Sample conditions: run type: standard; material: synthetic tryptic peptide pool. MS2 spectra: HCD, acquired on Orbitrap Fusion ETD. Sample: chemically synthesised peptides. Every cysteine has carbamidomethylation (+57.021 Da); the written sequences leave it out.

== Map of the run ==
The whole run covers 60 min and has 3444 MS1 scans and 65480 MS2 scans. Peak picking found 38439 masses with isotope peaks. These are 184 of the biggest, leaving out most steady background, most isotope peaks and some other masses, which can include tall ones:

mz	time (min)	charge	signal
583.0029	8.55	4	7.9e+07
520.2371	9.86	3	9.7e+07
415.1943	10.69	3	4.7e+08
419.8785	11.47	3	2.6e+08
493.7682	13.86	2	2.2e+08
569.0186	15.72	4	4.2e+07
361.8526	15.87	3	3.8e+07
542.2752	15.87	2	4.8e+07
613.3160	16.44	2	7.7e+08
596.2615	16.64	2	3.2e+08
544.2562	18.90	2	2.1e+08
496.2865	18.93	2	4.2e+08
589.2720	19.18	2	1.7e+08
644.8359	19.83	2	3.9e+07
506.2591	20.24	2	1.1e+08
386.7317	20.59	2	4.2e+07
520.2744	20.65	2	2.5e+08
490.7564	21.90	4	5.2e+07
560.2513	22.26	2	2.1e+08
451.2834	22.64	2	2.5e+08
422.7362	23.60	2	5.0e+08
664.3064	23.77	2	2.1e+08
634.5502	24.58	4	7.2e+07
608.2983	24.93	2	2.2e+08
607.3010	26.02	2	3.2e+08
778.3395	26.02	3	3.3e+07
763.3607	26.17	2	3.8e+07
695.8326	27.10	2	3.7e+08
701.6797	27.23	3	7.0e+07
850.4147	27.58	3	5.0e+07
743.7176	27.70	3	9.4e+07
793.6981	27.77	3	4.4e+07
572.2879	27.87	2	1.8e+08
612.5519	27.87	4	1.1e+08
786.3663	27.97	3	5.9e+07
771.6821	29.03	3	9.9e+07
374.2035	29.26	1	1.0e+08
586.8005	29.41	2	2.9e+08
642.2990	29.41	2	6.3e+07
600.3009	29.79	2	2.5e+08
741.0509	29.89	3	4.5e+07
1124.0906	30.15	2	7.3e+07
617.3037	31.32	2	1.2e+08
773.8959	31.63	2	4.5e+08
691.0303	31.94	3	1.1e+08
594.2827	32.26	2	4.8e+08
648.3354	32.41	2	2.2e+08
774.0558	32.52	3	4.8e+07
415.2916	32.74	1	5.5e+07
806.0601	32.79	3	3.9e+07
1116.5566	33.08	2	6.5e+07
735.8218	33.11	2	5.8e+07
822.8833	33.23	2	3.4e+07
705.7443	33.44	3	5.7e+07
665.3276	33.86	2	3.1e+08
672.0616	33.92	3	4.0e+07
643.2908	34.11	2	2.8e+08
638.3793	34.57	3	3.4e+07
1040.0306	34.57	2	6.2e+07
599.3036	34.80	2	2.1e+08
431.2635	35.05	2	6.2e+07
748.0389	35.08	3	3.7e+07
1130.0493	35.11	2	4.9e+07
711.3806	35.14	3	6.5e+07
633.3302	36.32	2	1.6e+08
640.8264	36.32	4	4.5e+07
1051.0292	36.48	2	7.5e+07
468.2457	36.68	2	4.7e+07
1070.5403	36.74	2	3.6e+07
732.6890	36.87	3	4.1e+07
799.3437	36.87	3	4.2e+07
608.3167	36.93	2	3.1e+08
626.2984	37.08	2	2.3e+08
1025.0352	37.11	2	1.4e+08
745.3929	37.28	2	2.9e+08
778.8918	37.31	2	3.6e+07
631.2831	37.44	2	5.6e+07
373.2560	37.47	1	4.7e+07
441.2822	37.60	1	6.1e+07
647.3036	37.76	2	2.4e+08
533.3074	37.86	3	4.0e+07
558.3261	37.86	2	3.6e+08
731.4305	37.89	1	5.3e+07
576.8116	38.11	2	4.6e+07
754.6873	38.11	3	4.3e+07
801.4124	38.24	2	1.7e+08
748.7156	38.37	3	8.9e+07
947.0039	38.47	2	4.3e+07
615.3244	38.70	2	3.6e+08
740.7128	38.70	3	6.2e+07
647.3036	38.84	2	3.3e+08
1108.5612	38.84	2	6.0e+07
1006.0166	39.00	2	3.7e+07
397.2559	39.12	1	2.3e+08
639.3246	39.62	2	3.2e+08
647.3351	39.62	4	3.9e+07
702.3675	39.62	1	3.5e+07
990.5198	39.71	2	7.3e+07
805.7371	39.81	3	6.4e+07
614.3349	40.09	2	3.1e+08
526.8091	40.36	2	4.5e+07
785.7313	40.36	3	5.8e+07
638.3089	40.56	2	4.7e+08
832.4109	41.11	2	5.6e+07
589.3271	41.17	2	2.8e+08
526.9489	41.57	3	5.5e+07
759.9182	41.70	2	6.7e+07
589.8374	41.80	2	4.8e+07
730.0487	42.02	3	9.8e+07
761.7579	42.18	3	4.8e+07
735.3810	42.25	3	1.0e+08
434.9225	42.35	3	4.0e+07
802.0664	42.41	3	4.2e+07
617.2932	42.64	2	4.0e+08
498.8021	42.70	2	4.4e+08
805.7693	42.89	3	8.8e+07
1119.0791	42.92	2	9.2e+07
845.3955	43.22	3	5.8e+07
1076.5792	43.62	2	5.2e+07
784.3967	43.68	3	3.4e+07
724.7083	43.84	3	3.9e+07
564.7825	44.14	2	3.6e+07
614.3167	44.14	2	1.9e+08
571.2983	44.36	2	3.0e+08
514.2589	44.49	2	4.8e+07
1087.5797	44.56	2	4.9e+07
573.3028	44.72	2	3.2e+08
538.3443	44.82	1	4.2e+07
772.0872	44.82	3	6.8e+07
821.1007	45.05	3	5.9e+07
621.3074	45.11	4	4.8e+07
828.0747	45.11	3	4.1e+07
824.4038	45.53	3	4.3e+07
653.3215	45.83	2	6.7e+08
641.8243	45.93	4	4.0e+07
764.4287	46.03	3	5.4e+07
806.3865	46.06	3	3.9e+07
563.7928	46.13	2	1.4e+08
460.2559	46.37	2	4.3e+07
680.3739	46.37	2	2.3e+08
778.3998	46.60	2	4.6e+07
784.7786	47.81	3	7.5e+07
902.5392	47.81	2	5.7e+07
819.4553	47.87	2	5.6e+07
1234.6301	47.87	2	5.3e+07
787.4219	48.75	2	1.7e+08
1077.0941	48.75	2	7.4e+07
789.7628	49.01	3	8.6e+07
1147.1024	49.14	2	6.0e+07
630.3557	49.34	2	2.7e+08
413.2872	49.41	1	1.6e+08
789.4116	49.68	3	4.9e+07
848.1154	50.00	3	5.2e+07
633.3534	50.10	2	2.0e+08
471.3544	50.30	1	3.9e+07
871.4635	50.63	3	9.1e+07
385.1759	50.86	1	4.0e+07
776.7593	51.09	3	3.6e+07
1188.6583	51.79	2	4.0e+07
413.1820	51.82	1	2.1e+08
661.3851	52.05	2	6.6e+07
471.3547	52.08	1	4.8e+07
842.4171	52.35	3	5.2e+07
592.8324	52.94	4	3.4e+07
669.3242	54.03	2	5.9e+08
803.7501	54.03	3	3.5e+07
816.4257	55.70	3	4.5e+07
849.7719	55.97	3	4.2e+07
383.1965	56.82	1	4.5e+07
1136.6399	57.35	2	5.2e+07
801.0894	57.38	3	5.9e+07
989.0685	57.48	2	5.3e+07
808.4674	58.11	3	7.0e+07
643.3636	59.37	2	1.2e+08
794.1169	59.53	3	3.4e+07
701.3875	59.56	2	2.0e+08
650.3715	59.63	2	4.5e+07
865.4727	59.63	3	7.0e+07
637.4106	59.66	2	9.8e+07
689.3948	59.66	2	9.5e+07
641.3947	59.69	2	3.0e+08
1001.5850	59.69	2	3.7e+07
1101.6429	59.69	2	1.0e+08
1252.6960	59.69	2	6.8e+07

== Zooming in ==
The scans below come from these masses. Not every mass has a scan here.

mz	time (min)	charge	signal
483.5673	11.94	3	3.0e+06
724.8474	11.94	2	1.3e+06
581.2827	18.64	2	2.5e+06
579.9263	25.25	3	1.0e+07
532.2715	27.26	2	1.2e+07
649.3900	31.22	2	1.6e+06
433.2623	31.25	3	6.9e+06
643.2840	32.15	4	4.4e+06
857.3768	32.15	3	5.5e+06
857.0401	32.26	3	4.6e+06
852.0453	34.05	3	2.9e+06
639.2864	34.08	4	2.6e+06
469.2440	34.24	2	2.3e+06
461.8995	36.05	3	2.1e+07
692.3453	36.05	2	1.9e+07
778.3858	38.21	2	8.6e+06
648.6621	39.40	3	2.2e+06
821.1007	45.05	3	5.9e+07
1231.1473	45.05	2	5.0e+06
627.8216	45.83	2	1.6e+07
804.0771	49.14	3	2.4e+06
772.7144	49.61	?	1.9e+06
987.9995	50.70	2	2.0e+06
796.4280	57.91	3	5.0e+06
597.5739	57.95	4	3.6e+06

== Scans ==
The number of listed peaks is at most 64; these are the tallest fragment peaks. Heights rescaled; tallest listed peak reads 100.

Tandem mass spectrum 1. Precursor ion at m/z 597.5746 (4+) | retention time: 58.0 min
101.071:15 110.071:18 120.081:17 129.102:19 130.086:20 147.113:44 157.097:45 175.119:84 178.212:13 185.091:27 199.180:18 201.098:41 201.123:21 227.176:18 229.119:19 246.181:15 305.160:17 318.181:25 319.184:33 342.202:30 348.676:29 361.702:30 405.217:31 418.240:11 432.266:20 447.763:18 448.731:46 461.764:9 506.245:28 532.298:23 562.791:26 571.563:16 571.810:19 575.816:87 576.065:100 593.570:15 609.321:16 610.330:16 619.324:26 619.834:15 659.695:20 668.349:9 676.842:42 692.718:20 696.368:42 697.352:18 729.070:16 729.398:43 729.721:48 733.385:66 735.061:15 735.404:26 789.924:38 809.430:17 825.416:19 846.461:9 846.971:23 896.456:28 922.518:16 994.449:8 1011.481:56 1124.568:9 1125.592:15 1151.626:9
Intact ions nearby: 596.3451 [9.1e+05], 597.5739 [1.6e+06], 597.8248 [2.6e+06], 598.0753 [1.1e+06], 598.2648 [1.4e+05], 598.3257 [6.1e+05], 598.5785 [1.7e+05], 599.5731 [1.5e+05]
Peak annotations:
y1 147.113
y2 246.181
y7 825.416
y8 896.456
y8++ 448.731
y9 1011.481
y9++ 506.245
y10 1124.568
y10++ 562.791
y11++ 619.324
y12++ 676.842
y13++ 733.385
y14++ 789.924
y16+++ 610.330
y19+++ 735.061
b2 185.091
b6++ 348.676
b7 809.430
b7++ 405.217
b8 922.518
b8++ 461.764
b10++ 575.816
b15++ 846.461
y1-H2O 129.102
y1-NH3 130.086
y9-NH3 994.449
a2 157.097
internal LL-CO 199.180
internal LD-CO 201.123
internal LL 227.176
internal LD 229.119
internal LLD 342.202
internal PQVFH 609.321
imm. Q 101.071
imm. H 110.071
imm. F 120.081
y11++ iso1 619.834
y19+++ iso1 735.404
Candidates, best first:
1. SPQVFHLLLDLLDAENHQAVK (0.99)

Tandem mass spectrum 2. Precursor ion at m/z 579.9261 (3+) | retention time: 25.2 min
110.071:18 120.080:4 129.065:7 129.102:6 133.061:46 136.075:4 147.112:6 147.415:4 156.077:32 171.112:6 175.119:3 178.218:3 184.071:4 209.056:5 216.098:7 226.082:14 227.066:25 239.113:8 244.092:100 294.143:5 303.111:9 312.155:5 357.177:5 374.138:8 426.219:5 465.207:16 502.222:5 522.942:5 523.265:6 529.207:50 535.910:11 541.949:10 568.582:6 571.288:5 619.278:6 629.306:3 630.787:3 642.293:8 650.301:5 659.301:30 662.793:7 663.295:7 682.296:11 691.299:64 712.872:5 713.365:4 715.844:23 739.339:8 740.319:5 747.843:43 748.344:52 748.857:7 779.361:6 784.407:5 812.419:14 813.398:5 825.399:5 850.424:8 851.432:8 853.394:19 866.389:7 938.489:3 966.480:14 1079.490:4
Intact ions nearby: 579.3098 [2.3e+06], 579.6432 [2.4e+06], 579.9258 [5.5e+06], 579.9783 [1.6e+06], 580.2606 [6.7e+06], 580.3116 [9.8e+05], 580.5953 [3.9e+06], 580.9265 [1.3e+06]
Peak annotations:
y1 156.077
y2 303.111
y4 529.207
y5 642.293
y6 779.361
y7 866.389
y8++ 502.222
y10++ 619.278
y11++ 662.793
y12++ 691.299
y13++ 747.843
b2 244.092
b3 357.177
y2-CH4SO 239.113
y4-CH4SO 465.207
y11-CH4SO++ 630.787
y12-CH4SO++ 659.301
y12-H2O++ 682.296
y13-CH4SO++ 715.844
b2-H2O 226.082
b2-NH3 227.066
a2 216.098
internal LG 171.112
internal PEM(ox) 374.138
imm. H 110.071
imm. F 120.080
y11++ iso1 663.295
y13++ iso1 748.344
y13++ iso2 748.857
Candidates, best first:
1. DQLGSSFHSHLPEM(ox)H (0.99)

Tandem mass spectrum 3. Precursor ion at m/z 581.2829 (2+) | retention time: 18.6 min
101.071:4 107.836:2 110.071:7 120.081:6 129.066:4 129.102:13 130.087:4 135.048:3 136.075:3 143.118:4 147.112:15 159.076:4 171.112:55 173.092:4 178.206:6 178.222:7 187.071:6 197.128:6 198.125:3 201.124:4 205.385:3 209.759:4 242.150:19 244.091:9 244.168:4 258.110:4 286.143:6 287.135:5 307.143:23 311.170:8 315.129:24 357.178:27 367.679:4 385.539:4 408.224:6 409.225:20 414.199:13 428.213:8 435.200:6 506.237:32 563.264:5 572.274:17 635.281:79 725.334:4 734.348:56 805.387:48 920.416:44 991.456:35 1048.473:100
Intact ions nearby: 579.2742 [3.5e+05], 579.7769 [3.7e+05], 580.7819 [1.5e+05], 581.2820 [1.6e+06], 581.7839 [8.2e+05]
Peak annotations:
y1 147.112
y2 307.143
y3 435.200
y4 506.237
y5 635.281
y6 734.348
y6++ 367.679
y7 805.387
y8 920.416
y9 991.456
y10 1048.473
b2 171.112
b3 242.150
b4 357.178
b5 428.213
y1-H2O 129.102
y1-NH3 130.087
a2 143.118
p-H2O++ 572.274
internal GA 129.066
internal AD-CO 159.076
internal AD 187.071
internal GAD 244.091
internal ADA 258.110
internal DAV 286.143
internal GADA 315.129
imm. Q 101.071
Candidates, best first:
1. IGADAVEAQCK (0.99)

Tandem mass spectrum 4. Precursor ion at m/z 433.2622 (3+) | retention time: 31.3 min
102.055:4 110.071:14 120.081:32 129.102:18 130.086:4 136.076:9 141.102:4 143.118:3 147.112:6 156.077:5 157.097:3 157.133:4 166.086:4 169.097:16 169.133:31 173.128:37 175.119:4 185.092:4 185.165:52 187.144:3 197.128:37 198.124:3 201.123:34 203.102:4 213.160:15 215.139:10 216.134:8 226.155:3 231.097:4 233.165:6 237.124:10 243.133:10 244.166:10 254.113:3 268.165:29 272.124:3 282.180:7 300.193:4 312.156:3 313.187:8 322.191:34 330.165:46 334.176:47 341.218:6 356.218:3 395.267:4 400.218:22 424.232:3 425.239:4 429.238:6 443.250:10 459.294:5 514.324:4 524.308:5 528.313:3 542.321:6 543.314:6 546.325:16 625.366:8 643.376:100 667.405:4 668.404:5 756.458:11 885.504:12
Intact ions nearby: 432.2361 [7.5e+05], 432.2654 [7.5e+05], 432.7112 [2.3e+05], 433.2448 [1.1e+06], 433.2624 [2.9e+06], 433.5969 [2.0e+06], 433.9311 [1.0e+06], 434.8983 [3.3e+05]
Peak annotations:
y1 147.112
y2 244.166
y4 459.294
y5 546.325
y6 643.376
y6++ 322.191
y7 756.458
y8 885.504
y8++ 443.250
y10++ 543.314
b2 213.160
b3 300.193
b5 542.321
y1-H2O 129.102
y1-NH3 130.086
y2-H2O 226.155
y5-H2O 528.313
y6-H2O 625.366
y6-H2O++ 313.187
b3-H2O 282.180
b4-H2O 395.267
b5-H2O 524.308
a2 185.165
a5 514.324
internal PSS-H2O 254.113
internal PSS 272.124
internal SLE-H2O 312.156
internal SLE 330.165
internal LEI 356.218
internal PSSK 400.218
internal VSLE 429.238
imm. E 102.055
Candidates, best first:
1. LVSLEIPSSKPK (0.99)

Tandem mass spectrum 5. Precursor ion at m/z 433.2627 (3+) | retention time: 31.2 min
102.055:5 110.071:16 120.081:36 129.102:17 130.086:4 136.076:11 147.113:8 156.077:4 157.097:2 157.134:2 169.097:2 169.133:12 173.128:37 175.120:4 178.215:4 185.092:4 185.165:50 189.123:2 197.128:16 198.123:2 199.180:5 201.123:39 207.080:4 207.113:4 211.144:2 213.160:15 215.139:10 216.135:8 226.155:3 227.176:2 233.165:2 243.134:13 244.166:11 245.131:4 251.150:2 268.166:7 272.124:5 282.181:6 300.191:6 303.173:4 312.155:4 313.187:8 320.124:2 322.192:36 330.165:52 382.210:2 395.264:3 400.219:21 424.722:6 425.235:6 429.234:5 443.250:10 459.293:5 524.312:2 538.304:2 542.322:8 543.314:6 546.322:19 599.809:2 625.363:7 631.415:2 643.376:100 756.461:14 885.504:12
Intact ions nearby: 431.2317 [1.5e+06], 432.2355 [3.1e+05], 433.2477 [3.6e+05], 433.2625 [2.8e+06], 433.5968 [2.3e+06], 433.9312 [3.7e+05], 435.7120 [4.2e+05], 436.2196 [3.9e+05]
Same precursor as scan 4 and at about the same time. Recurring here: that scan's y2, y4, y5, y6, y6++, y7, y8 and y10++.
Peak annotations:
y1 147.113
y2 244.166
y4 459.293
y5 546.322
y6 643.376
y6++ 322.192
y7 756.461
y8 885.504
y10++ 543.314
b2 213.160
b3 300.191
b5 542.322
y1-H2O 129.102
y1-NH3 130.086
y2-H2O 226.155
y6-H2O 625.363
y6-H2O++ 313.187
b3-H2O 282.181
b4-H2O 395.264
b5-H2O 524.312
a2 185.165
internal PS-CO 157.097
internal SL-CO 173.128
internal PS 185.092
internal SK-H2O 198.123
internal SL 201.123
internal IP 211.144
internal LE-CO 215.139
internal SK 216.135
internal LE 243.134
internal PSS 272.124
internal SLE-H2O 312.155
internal SLE 330.165
internal PSSK 400.219
internal VSLE 429.234
internal SLEI 443.250
imm. E 102.055
Candidates, best first:
1. LVSLEIPSSKPK (0.99)

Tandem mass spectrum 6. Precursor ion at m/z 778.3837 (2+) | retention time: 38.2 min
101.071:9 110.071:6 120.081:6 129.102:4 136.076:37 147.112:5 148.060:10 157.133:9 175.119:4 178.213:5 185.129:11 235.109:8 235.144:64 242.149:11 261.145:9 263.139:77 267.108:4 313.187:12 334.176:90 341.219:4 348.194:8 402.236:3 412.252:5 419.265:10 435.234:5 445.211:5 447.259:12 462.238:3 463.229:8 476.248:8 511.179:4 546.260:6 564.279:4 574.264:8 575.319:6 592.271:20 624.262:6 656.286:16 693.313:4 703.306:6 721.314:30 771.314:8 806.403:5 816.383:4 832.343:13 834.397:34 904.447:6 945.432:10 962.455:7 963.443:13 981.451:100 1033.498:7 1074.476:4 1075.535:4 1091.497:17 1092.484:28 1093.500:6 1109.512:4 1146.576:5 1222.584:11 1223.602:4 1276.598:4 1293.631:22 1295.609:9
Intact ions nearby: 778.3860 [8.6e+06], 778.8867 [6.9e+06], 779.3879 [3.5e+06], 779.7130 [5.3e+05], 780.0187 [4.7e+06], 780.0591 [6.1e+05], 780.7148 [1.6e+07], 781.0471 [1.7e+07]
Peak annotations:
y1 148.060
y2 261.145
y5 656.286
y6 771.314
y8 981.451
y9 1109.512
y10 1222.584
y11 1293.631
b2 263.139
b3 334.176
b4 447.259
b5 575.319
y8-H2O 963.443
y9-H2O 1091.497
y9-NH3 1092.484
y11-NH3 1276.598
a2 235.144
a4 419.265
internal AL-CO 157.133
internal AL 185.129
internal YA 235.109
internal LQ 242.149
internal HE 267.108
internal ALQ 313.187
internal YAL 348.194
internal PLDH 463.229
internal YALQ 476.248
internal DHEE 511.179
internal PLDHE 592.271
internal PLDHEE 721.314
imm. Q 101.071
imm. H 110.071
imm. Y 136.076
y9-NH3 iso1 1093.500
y10 iso1 1223.602
Candidates, best first:
1. VYALQPLDHEELE (0.99)

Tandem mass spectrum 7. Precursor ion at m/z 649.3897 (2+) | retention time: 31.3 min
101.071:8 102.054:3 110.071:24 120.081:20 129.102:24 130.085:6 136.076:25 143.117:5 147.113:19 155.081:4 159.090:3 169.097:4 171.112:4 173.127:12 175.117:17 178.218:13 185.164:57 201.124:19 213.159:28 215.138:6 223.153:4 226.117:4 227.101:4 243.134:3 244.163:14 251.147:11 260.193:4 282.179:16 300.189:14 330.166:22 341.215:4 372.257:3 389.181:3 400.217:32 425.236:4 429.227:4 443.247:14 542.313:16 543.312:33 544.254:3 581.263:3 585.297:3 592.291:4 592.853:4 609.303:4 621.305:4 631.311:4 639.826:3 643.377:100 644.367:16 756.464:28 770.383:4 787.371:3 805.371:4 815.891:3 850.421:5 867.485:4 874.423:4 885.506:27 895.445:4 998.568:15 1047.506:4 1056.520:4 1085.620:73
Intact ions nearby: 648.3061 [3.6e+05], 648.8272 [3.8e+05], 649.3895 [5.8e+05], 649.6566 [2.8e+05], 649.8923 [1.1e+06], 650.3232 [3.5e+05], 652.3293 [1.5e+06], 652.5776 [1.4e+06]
The same neutral mass as scan 4, at another charge and at about the same time. The peaks in common include scan 4's b5, y1, y2, y6, y7, y8, y8++ and y10++.
Peak annotations:
y1 147.113
y2 244.163
y3 372.257
y6 643.377
y7 756.464
y8 885.506
y8++ 443.247
y9 998.568
y10 1085.620
y10++ 543.312
y11++ 592.853
b2 213.159
b3 300.189
b5 542.313
y1-H2O 129.102
y1-NH3 130.085
y8-H2O 867.485
b3-H2O 282.179
a2 185.164
internal SL-CO 173.127
internal SL 201.124
internal LE-CO 215.138
internal LE 243.134
internal SLE 330.166
internal PSSK 400.217
internal VSLE 429.227
imm. E 102.054
Candidates, best first:
1. LVSLEIPSSKPK (0.99)

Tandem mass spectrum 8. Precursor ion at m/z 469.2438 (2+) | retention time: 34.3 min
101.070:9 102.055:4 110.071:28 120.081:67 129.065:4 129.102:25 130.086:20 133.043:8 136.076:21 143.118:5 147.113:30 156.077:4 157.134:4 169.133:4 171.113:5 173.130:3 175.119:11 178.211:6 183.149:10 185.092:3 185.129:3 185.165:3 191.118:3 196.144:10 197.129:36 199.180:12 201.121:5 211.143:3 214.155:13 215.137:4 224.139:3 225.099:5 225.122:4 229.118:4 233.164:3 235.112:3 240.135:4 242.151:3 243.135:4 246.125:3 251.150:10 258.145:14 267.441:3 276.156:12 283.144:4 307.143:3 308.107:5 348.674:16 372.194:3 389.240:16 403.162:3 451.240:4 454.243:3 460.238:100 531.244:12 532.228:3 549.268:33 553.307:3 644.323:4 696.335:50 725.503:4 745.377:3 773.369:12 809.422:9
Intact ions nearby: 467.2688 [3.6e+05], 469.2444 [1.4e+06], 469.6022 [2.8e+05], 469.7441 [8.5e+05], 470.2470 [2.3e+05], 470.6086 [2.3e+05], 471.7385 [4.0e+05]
Peak annotations:
y1 147.113
y2 276.156
y3 389.240
y5 696.335
y5++ 348.674
y6 809.422
b2 242.151
y1-H2O 129.102
y1-NH3 130.086
y2-H2O 258.145
b2-H2O 224.139
b2-NH3 225.122
b3-NH3 372.194
b4-H2O 531.244
b4-NH3 532.228
b5-H2O 644.323
b6-H2O 773.369
a1 101.070
a2 214.155
p-H2O++ 460.238
internal LE-CO 215.137
internal LE 243.135
internal FC 308.107
internal CLE 403.162
imm. E 102.055
imm. F 120.081
imm. C(cam) 133.043
Candidates, best first:
1. QLFCLEK (0.99)

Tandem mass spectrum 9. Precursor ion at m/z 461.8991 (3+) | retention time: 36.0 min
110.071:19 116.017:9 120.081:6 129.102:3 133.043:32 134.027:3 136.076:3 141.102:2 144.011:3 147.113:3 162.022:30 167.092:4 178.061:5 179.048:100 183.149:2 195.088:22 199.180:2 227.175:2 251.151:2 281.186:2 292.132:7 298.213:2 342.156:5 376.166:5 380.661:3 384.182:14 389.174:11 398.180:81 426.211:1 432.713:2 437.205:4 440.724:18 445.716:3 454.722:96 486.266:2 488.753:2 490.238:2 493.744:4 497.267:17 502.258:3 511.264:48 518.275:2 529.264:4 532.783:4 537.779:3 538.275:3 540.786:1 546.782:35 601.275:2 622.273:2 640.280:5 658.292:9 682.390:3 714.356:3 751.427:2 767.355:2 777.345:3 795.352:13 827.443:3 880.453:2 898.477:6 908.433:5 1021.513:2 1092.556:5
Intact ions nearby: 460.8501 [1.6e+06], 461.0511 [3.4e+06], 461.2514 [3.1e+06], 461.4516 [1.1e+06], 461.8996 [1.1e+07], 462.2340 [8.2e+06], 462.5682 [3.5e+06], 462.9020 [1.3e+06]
Peak annotations:
y1 179.048
y2 292.132
y7 827.443
b2 195.088
b3 342.156
b6 658.292
b7 795.352
b7++ 398.180
b8 908.433
b8++ 454.722
b9 1021.513
b9++ 511.264
b10 1092.556
b10++ 546.782
b6-H2O 640.280
b7-H2O 777.345
b7-H2O++ 389.174
b8-H2O++ 445.716
b9-H2O++ 502.258
b10-H2O++ 537.779
a2 167.092
a7 767.355
a8 880.453
internal LL-CO 199.180
internal LL 227.175
internal HL 251.151
internal LLA 298.213
imm. H 110.071
imm. F 120.081
imm. C(cam) 133.043
b10-H2O++ iso1 538.275
Candidates, best first:
1. GHFNTTHLLALC (0.99)

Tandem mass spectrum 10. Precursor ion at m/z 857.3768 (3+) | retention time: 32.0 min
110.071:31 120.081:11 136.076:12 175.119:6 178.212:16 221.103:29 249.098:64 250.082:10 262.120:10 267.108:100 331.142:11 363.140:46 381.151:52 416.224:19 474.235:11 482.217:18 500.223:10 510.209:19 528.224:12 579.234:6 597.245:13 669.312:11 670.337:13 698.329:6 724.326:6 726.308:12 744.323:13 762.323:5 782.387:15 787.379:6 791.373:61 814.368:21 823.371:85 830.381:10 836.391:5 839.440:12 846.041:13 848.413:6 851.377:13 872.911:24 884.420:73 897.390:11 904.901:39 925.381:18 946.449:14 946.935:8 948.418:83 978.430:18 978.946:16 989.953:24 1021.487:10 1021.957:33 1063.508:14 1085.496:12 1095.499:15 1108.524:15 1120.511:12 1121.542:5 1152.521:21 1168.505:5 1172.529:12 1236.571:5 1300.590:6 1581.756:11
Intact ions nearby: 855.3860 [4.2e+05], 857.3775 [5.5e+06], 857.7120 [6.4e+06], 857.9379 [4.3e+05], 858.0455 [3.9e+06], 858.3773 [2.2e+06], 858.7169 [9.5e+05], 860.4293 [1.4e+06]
Peak annotations:
y1 175.119
y4 416.224
y8 851.377
y9 948.418
y10 1085.496
y11 1172.529
y12 1300.590
y13++ 724.326
y15++ 823.371
y16++ 904.901
y17++ 978.430
y18++ 1021.957
y19++ 1095.499
y20++ 1152.521
b2 267.108
b3 381.151
b4 528.224
b6 762.323
b7 925.381
y8-CH4SO 787.379
y9-CH4SO 884.420
y10-CH4SO 1021.487
y11-CH4SO 1108.524
y12-CH4SO 1236.571
y15-CH4SO 1581.756
y15-CH4SO++ 791.373
y15-H2O++ 814.368
y16-CH4SO++ 872.911
y17-CH4SO++ 946.449
y18-CH4SO++ 989.953
y20-CH4SO++ 1120.511
b2-H2O 249.098
b3-H2O 363.140
b4-H2O 510.209
b5-H2O 597.245
b6-H2O 744.323
a4 500.223
a7 897.390
internal NF 262.120
internal PTFQ 474.235
internal PTFQSH 698.329
imm. H 110.071
imm. F 120.081
imm. Y 136.076
y17++ iso1 978.946
Candidates, best first:
1. EHNFSFYPTFQSHPNSSM(ox)PGSR (0.99)

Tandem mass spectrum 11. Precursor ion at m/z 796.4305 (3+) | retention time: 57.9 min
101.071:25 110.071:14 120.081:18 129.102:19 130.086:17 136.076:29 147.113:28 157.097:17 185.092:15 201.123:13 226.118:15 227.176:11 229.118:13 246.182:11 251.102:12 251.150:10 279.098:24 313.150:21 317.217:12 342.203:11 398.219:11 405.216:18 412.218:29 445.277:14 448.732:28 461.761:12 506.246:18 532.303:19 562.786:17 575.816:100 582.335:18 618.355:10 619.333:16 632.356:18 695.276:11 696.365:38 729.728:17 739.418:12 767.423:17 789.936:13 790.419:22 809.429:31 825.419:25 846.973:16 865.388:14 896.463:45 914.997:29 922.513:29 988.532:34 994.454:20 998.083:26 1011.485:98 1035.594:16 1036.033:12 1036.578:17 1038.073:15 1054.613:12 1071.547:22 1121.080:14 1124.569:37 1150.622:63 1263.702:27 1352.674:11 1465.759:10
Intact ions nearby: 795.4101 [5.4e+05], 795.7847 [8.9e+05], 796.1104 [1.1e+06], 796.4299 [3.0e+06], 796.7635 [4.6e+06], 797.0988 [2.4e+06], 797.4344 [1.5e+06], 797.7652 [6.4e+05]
Same neutral mass as scan 1, at another charge and at about the same time. Recurring here: scan 1's y7, y8, y8++, y9, y9++, y10, y10++ and y11++.
Peak annotations:
y1 147.113
y2 246.182
y3 317.217
y4 445.277
y5 582.335
y7 825.419
y8 896.463
y8++ 448.732
y9 1011.485
y9++ 506.246
y10 1124.569
y10++ 562.786
y11++ 619.333
y12 1352.674
y13 1465.759
y16++ 914.997
y17++ 988.532
y18++ 1038.073
y20+++ 767.423
b2 185.092
b3 313.150
b4 412.218
b7 809.429
b7++ 405.216
b8 922.513
b8++ 461.761
b9 1035.594
b10 1150.622
b10++ 575.816
b11 1263.702
b11++ 632.356
b18++ 1036.033
b19++ 1071.547
b20++ 1121.080
y1-H2O 129.102
y1-NH3 130.086
y9-NH3 994.454
a2 157.097
p-H2O+++ 790.419
internal LD-CO 201.123
internal PQ 226.118
internal LL 227.176
internal LD 229.118
internal HL 251.150
internal LLD 342.203
internal FHL 398.219
imm. Q 101.071
imm. H 110.071
imm. F 120.081
Candidates, best first:
1. SPQVFHLLLDLLDAENHQAVK (0.99)

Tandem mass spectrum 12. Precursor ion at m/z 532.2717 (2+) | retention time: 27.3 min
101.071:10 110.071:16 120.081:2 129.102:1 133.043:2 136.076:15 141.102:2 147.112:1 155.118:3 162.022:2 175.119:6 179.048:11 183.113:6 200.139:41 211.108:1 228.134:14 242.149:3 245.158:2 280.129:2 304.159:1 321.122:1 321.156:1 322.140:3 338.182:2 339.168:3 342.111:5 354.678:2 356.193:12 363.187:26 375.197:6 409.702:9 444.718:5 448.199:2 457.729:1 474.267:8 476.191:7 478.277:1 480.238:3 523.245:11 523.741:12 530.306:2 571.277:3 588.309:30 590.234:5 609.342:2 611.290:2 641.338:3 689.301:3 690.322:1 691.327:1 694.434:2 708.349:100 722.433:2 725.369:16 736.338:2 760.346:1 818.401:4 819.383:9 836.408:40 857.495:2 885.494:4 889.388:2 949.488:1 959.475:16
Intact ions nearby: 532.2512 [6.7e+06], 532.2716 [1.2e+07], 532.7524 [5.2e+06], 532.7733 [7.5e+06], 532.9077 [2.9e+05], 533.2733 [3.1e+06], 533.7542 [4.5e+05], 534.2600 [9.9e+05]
Peak annotations:
y1 179.048
y2 342.111
y4 611.290
y5 708.349
y5++ 354.678
y6 836.408
y7 949.488
b2 228.134
b3 356.193
b5 609.342
b6 722.433
b7 885.494
y5-NH3 691.327
y6-NH3 819.383
b2-NH3 211.108
b3-H2O 338.182
b3-NH3 339.168
a2 200.139
a6 694.434
a7 857.495
internal LQ 242.149
internal PRIY 530.306
imm. Q 101.071
imm. C(cam) 133.043
imm. Y 136.076
Candidates, best first:
1. NLQPRIYC (0.99)

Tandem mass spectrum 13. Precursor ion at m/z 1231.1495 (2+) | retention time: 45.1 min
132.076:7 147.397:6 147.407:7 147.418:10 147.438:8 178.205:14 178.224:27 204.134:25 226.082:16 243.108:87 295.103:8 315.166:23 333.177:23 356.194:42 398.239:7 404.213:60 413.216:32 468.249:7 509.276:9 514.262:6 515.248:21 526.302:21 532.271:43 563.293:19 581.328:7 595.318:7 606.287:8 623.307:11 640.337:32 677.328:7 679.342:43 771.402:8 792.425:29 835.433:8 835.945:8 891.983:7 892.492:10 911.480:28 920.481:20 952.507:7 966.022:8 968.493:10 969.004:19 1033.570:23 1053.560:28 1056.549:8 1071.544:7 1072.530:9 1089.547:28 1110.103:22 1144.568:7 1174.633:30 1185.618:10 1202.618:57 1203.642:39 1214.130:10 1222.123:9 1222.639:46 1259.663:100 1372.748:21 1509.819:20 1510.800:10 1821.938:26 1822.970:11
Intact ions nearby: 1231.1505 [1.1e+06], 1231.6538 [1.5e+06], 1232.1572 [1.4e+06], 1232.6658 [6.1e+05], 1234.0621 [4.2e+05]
Peak annotations:
y2 204.134
y3 333.177
y4 404.213
y5 532.271
y6 679.342
y7 792.425
y8 920.481
y9 1033.570
y11 1259.663
y12 1372.748
y13 1509.819
y16 1821.938
y16++ 911.480
y17++ 968.493
y19++ 1053.560
y20++ 1110.103
b2 243.108
b3 356.194
b4 413.216
b5 526.302
b6 640.337
b10 1089.547
b11 1202.618
b14++ 771.402
b15++ 835.433
b16++ 891.983
y3-H2O 315.166
y5-H2O 514.262
y5-NH3 515.248
b2-NH3 226.082
b5-NH3 509.276
b6-NH3 623.307
b10-H2O 1071.544
b10-NH3 1072.530
b11-NH3 1185.618
b19-NH3++ 1056.549
a11 1174.633
p-H2O++ 1222.123
p-NH3++ 1222.639
internal LGLN 398.239
internal PELQ 468.249
internal PQSHL 563.293
internal PELQL 581.328
b15++ iso1 835.945
b16++ iso1 892.492
y17++ iso1 969.004
y13 iso1 1510.800
y16 iso1 1822.970
Candidates, best first:
1. NQLGLNPQSHLPELQLFQAEGK (0.99)

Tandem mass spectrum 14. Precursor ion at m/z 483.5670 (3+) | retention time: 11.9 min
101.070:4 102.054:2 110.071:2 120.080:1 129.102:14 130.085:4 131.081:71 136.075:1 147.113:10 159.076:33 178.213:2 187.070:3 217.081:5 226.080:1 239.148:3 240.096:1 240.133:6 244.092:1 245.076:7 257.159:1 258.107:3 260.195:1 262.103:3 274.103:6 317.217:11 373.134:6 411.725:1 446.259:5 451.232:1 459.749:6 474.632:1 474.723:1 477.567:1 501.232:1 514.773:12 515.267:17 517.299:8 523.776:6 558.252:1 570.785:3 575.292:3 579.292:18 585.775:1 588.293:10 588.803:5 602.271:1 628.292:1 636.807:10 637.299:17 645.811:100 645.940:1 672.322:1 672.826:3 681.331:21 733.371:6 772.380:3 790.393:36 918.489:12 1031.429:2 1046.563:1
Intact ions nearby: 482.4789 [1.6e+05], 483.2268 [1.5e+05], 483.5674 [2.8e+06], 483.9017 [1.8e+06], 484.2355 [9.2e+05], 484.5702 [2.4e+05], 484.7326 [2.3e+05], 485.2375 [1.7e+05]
Peak annotations:
y1 147.113
y2 260.195
y3 317.217
y4 446.259
y5 517.299
y7 733.371
y8 790.393
y9 918.489
y9++ 459.749
y10++ 523.776
y11++ 588.293
y12++ 645.811
y13++ 681.331
b2 159.076
b3 274.103
y1-H2O 129.102
y1-NH3 130.085
y8-H2O 772.380
y9-NH3++ 451.232
y10-H2O++ 514.773
y10-NH3++ 515.267
y11-H2O++ 579.292
y12-H2O++ 636.807
y12-NH3++ 637.299
y13-H2O++ 672.322
a2 131.081
p-H2O+++ 477.567
internal AD 187.070
internal SE 217.081
internal EQ-H2O 240.096
internal DE 245.076
internal QK 257.159
internal EQ 258.107
internal DEQ 373.134
internal DEQK 501.232
imm. Q 101.070
imm. E 102.054
y11++ iso1 588.803
Candidates, best first:
1. SADEQKGSEAEGLK (0.99)

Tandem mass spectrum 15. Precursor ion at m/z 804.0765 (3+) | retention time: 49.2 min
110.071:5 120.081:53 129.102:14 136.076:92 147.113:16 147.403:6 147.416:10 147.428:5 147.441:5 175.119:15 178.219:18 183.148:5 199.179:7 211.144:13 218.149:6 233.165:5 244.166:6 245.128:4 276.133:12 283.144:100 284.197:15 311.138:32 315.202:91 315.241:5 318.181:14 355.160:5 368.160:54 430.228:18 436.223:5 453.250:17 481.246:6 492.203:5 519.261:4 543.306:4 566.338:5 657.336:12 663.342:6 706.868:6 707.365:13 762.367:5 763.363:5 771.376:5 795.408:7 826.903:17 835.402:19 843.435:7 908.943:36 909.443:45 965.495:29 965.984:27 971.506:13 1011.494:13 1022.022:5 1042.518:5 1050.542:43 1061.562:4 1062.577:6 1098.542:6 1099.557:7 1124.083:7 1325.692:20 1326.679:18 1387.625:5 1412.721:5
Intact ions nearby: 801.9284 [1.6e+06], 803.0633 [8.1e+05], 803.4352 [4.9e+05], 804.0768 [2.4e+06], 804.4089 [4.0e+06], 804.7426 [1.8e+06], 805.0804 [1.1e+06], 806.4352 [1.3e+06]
Peak annotations:
y1 147.113
y2 218.149
y3 315.202
y4 430.228
y5 543.306
y7 843.435
y8 971.506
y9 1099.557
y11 1325.692
y11++ 663.342
y12 1412.721
y12++ 706.868
y13++ 771.376
y14++ 835.402
y15++ 908.943
y16++ 965.495
y17++ 1022.022
y18++ 1050.542
y19++ 1124.083
b2 311.138
b3 368.160
b4 481.246
y1-H2O 129.102
y13-H2O++ 762.367
y14-NH3++ 826.903
a2 283.144
a4 453.250
internal FQ 276.133
internal GLL 284.197
internal FGL 318.181
internal PEQ 355.160
internal FQES 492.203
imm. F 120.081
imm. Y 136.076
y15++ iso1 909.443
y16++ iso1 965.984
y11 iso1 1326.679
Candidates, best first:
1. YFGLLFQESPEQKNWLDPAK (0.99)

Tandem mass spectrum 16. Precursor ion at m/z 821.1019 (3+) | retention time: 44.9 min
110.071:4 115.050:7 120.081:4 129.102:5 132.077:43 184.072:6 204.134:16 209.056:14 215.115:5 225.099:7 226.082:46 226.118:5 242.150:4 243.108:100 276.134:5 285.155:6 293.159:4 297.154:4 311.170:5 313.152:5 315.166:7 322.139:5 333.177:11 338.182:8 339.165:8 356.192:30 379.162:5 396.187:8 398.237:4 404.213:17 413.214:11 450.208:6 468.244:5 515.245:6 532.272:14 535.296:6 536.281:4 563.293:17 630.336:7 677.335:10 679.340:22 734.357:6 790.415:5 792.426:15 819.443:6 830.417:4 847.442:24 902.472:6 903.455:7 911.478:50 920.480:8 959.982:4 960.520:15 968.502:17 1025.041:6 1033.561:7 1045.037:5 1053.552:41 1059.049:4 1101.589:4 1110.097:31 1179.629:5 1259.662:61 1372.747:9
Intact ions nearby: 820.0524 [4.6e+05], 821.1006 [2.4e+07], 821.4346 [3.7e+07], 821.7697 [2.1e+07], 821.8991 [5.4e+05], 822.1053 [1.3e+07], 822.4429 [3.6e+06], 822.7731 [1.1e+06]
The same neutral mass as scan 13, in a different charge state and at about the same time. Recurring here: that scan's y8, y9, y11, y12, y16++, y17++, y19++ and y20++.
Peak annotations:
y2 204.134
y3 333.177
y4 404.213
y5 532.272
y6 679.340
y7 792.426
y8 920.480
y9 1033.561
y11 1259.662
y11++ 630.336
y12 1372.747
y16++ 911.478
y17++ 968.502
y18++ 1025.041
y19++ 1053.552
y20++ 1110.097
b2 243.108
b3 356.192
b4 413.214
y1-H2O 129.102
y3-H2O 315.166
y5-NH3 515.245
y8-H2O 902.472
y8-NH3 903.455
y14-NH3++ 790.415
y17-NH3++ 959.982
y19-NH3++ 1045.037
y20-NH3++ 1101.589
b2-H2O 225.099
b2-NH3 226.082
b3-H2O 338.182
b3-NH3 339.165
b4-NH3 396.187
b8-H2O 847.442
a2 215.115
internal PQ 226.118
internal QL 242.150
internal FQ 276.134
internal GLN 285.155
internal PQS 313.152
internal LGLN 398.237
internal PQSH 450.208
internal PELQ 468.244
internal PQSHL 563.293
imm. H 110.071
imm. F 120.081
Candidates, best first:
1. NQLGLNPQSHLPELQLFQAEGK (0.99)

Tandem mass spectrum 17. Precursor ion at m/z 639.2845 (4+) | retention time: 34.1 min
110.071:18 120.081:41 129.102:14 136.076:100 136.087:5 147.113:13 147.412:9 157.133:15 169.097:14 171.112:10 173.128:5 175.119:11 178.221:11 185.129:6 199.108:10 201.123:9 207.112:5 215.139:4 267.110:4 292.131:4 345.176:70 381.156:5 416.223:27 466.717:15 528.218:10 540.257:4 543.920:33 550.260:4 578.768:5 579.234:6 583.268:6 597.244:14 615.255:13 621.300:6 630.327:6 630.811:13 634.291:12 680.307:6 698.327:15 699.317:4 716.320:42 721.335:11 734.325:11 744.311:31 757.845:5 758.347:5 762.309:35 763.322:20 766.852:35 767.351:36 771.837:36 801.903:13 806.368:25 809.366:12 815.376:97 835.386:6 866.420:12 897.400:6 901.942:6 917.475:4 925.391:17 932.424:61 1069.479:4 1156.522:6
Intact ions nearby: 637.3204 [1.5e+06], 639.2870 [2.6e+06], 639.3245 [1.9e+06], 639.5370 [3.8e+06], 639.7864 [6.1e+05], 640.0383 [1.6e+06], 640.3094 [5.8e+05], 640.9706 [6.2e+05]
Compared with scan 10, this peptide measures about 16.00 Da lighter. Recurring here: scan 10's b2, b3, b4, b6, b7, y1 and y4. Shifted by that mass, divided by the ion's charge: scan 10's y8 to 835.386, y9 to 932.424, y10 to 1069.479, y11 to 1156.522, y13++ to 716.320.
Peak annotations:
y1 175.119
y4 416.223
y6 634.291
y7 721.335
y8 835.386
y9 932.424
y9++ 466.717
y10 1069.479
y11 1156.522
y11++ 578.768
y13++ 716.320
y14++ 766.852
y15++ 815.376
y15+++ 543.920
y20+++ 763.322
b2 267.110
b3 381.156
b4 528.218
b5 615.255
b6 762.309
b7 925.391
y14-H2O++ 757.845
y14-NH3++ 758.347
y15-H2O++ 806.368
b5-H2O 597.244
b6-H2O 744.311
b12-H2O++ 734.325
a7 897.400
internal PT-CO 171.112
internal PT 199.108
internal PTFQSH 698.327
imm. H 110.071
imm. F 120.081
imm. Y 136.076
y14++ iso1 767.351
Candidates, best first:
1. EHNFSFYPTFQSHPNSSMPGSR (0.99)

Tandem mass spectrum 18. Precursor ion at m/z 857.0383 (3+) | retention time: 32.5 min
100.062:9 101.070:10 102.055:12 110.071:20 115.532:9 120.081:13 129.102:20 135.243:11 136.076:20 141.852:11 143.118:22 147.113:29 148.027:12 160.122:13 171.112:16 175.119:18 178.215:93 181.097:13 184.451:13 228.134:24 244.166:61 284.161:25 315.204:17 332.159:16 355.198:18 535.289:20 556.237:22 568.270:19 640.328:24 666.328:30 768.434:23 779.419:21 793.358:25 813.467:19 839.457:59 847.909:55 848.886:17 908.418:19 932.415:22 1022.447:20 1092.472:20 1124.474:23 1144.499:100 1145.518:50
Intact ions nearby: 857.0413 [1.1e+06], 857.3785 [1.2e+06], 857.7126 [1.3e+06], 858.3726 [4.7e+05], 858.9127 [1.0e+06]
Peak annotations:
y1 147.113
y2 244.166
y4 535.289
y5 666.328
y6 779.419
y18++ 1022.447
b2 171.112
b6++ 332.159
y1-H2O 129.102
y3-NH3 355.198
a2 143.118
imm. Q 101.070
imm. E 102.055
imm. H 110.071
imm. F 120.081
imm. Y 136.076
Candidates, best first:
1. GLEPEHSFSGSDSEDSELMYQPK (0.90)

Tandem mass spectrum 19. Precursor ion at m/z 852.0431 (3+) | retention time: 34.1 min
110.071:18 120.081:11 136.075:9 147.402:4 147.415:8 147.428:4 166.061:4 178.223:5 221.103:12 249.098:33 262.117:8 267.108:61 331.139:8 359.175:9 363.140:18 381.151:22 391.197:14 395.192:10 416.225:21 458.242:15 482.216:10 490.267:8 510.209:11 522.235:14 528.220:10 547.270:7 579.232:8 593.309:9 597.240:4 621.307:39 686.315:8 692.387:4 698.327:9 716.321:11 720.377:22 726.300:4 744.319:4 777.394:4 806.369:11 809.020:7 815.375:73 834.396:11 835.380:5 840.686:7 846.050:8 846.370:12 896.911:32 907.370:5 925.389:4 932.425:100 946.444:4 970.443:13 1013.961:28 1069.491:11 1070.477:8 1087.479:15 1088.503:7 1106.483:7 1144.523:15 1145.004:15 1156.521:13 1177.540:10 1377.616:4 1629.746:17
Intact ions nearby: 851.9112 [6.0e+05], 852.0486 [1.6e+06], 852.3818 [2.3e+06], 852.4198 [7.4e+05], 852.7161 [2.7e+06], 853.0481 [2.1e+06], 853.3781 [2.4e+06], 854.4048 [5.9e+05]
Same neutral mass as scan 17, in a different charge state and at about the same time. Shared peaks include that scan's b7, y4, y8, y9, y10, y11, y13++ and y15++.
Peak annotations:
y4 416.225
y5 547.270
y8 835.380
y9 932.425
y10 1069.491
y11 1156.521
y13++ 716.321
y15 1629.746
y15++ 815.375
y16++ 896.911
y17++ 970.443
y18++ 1013.961
y19++ 1087.479
y20++ 1144.523
b2 267.108
b3 381.151
b4 528.220
b7 925.389
y15-H2O++ 806.369
b2-H2O 249.098
b3-H2O 363.140
b4-H2O 510.209
b5-H2O 597.240
b6-H2O 744.319
b7-H2O 907.370
p-H2O+++ 846.050
p-NH3+++ 846.370
internal NF 262.117
internal PTFQSH 698.327
imm. H 110.071
imm. F 120.081
imm. Y 136.075
y10 iso1 1070.477
Candidates, best first:
1. EHNFSFYPTFQSHPNSSMPGSR (0.99)

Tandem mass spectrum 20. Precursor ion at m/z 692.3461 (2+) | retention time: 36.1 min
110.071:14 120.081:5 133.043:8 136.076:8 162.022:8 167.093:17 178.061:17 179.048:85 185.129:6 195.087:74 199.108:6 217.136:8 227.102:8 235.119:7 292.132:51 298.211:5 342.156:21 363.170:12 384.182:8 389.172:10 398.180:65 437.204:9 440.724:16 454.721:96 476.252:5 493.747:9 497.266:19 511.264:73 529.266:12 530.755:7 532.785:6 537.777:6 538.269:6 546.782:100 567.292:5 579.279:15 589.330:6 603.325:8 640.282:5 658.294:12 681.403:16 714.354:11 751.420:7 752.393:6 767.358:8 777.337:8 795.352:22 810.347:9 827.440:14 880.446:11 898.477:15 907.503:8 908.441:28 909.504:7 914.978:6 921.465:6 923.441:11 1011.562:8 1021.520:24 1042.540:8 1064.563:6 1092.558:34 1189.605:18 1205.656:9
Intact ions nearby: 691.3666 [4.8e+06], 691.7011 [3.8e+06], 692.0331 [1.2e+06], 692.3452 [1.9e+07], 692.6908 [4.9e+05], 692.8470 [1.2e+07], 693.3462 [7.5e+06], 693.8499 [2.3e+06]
The same neutral mass as scan 9, in a different charge state and at about the same time. Shared peaks include scan 9's b8++, b9, b9++, b10, b10++, y1, y2 and y7.
Peak annotations:
y1 179.048
y2 292.132
y3 363.170
y4 476.252
y7 827.440
y9 1042.540
y10 1189.605
b2 195.087
b3 342.156
b6 658.294
b7 795.352
b7++ 398.180
b8 908.441
b8++ 454.721
b9 1021.520
b9++ 511.264
b10 1092.558
b10++ 546.782
b11++ 603.325
b6-H2O 640.282
b7-H2O 777.337
b7-H2O++ 389.172
b10-H2O++ 537.777
b10-NH3++ 538.269
a2 167.093
a7 767.358
a8 880.446
a10 1064.563
internal LA 185.129
internal LLA 298.211
imm. H 110.071
imm. F 120.081
imm. C(cam) 133.043
Candidates, best first:
1. GHFNTTHLLALC (0.99)

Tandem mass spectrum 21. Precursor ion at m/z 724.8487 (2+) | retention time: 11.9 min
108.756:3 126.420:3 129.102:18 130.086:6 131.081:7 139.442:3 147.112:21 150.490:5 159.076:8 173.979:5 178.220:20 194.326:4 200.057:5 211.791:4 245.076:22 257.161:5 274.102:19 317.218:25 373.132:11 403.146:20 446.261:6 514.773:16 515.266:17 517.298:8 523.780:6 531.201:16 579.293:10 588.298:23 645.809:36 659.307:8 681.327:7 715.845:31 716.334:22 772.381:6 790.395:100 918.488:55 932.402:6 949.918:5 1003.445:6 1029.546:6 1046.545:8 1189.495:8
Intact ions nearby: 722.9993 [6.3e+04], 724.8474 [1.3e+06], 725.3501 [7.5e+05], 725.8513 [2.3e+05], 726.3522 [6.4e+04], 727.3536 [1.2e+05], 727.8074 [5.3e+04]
The same neutral mass as scan 14, at another charge and at about the same time. Recurring here: that scan's y4, y5, y8, y9, y10++, y11++, y12++ and y13++.
Peak annotations:
y1 147.112
y3 317.218
y4 446.261
y5 517.298
y8 790.395
y9 918.488
y10 1046.545
y10++ 523.780
y11++ 588.298
y12++ 645.809
y13++ 681.327
b2 159.076
b3 274.102
b4 403.146
b5 531.201
b6 659.307
b9 932.402
b10 1003.445
b12 1189.495
y1-H2O 129.102
y1-NH3 130.086
y8-H2O 772.381
y10-H2O++ 514.773
y10-NH3++ 515.266
y11-H2O++ 579.293
a2 131.081
p-H2O++ 715.845
internal DE 245.076
internal QK 257.161
internal DEQ 373.132
Candidates, best first:
1. SADEQKGSEAEGLK (0.99)

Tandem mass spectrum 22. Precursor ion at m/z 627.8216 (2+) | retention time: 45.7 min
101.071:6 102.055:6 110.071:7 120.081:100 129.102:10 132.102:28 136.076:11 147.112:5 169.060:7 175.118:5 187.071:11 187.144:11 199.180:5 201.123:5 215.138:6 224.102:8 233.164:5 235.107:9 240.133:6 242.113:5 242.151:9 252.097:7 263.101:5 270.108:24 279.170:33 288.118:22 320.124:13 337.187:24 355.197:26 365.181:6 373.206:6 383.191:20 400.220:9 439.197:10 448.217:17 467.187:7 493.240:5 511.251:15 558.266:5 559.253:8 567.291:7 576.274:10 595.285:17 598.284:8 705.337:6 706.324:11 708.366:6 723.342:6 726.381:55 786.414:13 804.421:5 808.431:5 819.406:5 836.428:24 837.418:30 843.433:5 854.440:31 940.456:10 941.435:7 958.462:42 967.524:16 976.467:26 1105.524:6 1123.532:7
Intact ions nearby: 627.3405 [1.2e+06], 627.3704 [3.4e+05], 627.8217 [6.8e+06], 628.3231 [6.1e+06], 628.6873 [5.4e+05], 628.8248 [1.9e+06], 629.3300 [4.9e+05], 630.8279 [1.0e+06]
Peak annotations:
y1 132.102
y2 279.170
y5 598.284
y6 726.381
y7 854.440
y8 967.524
b2 187.071
b3 288.118
b7 804.421
b9 976.467
b10 1123.532
y6-H2O 708.366
y7-H2O 836.428
y7-NH3 837.418
b2-H2O 169.060
b3-H2O 270.108
b4-H2O 383.191
b5-H2O 511.251
b7-H2O 786.414
b8-H2O 843.433
b9-H2O 958.462
b10-H2O 1105.524
a1 102.055
internal TL-CO 187.144
internal TL 215.138
internal DF-CO 235.107
internal LQ 242.151
internal DF 263.101
internal FGD 320.124
internal GTLQ 400.220
internal KFGD 448.217
internal FGDF 467.187
imm. Q 101.071
imm. F 120.081
Candidates, best first:
1. EGTLQKFGDFL (0.99)

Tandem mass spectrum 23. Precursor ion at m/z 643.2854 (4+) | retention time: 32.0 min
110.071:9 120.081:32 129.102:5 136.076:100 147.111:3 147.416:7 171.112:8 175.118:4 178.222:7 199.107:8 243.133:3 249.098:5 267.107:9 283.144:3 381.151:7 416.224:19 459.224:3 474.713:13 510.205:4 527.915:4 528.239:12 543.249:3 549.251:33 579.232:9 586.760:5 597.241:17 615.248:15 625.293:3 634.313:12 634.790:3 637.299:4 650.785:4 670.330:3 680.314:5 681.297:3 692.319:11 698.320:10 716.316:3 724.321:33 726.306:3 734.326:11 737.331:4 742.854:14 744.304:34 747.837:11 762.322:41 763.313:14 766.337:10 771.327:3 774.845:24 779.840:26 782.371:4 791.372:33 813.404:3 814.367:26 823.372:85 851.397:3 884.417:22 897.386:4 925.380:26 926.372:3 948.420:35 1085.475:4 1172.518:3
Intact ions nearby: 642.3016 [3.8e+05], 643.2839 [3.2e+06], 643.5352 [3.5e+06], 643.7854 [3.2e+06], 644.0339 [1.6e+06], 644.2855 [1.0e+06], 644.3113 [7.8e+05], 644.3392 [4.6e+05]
The same neutral mass as scan 10, at another charge and at about the same time. The peaks in common include scan 10's b7, y1, y4, y9, y10, y11, y13++ and y15++.
Peak annotations:
y1 175.118
y4 416.224
y7 737.331
y9 948.420
y9++ 474.713
y10 1085.475
y10++ 543.249
y11 1172.518
y11++ 586.760
y12++ 650.785
y13++ 724.321
y14++ 774.845
y15++ 823.372
y15+++ 549.251
y21+++ 814.367
b2 267.107
b3 381.151
b5 615.248
b6 762.322
b7 925.380
y9-CH4SO 884.417
y13-CH4SO++ 692.319
y14-CH4SO++ 742.854
y14-NH3++ 766.337
y15-CH4SO++ 791.372
b2-H2O 249.098
b4-H2O 510.205
b5-H2O 597.241
b6-H2O 744.304
b12-H2O++ 734.326
a7 897.386
internal PT-CO 171.112
internal PT 199.107
internal PTFQSH 698.320
imm. H 110.071
imm. F 120.081
imm. Y 136.076
b6 iso1 763.313
b7 iso1 926.372
Candidates, best first:
1. EHNFSFYPTFQSHPNSSM(ox)PGSR (0.99)

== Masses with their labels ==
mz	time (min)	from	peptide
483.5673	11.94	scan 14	SADEQKGSEAEGLK
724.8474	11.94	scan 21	SADEQKGSEAEGLK
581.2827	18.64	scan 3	IGADAVEAQCK
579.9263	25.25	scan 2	DQLGSSFHSHLPEM(ox)H
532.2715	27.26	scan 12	NLQPRIYC
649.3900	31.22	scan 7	LVSLEIPSSKPK
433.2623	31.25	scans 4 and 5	LVSLEIPSSKPK
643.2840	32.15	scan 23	EHNFSFYPTFQSHPNSSM(ox)PGSR
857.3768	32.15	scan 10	EHNFSFYPTFQSHPNSSM(ox)PGSR
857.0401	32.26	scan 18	GLEPEHSFSGSDSEDSELMYQPK
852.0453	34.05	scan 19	EHNFSFYPTFQSHPNSSMPGSR
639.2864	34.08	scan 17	EHNFSFYPTFQSHPNSSMPGSR
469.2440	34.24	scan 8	QLFCLEK
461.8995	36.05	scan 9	GHFNTTHLLALC
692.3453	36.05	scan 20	GHFNTTHLLALC
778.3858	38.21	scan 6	VYALQPLDHEELE
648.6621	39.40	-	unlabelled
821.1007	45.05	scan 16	NQLGLNPQSHLPELQLFQAEGK
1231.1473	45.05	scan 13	NQLGLNPQSHLPELQLFQAEGK
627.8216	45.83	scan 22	EGTLQKFGDFL
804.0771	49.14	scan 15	YFGLLFQESPEQKNWLDPAK
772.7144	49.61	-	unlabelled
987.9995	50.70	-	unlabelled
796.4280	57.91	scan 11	SPQVFHLLLDLLDAENHQAVK
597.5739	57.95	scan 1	SPQVFHLLLDLLDAENHQAVK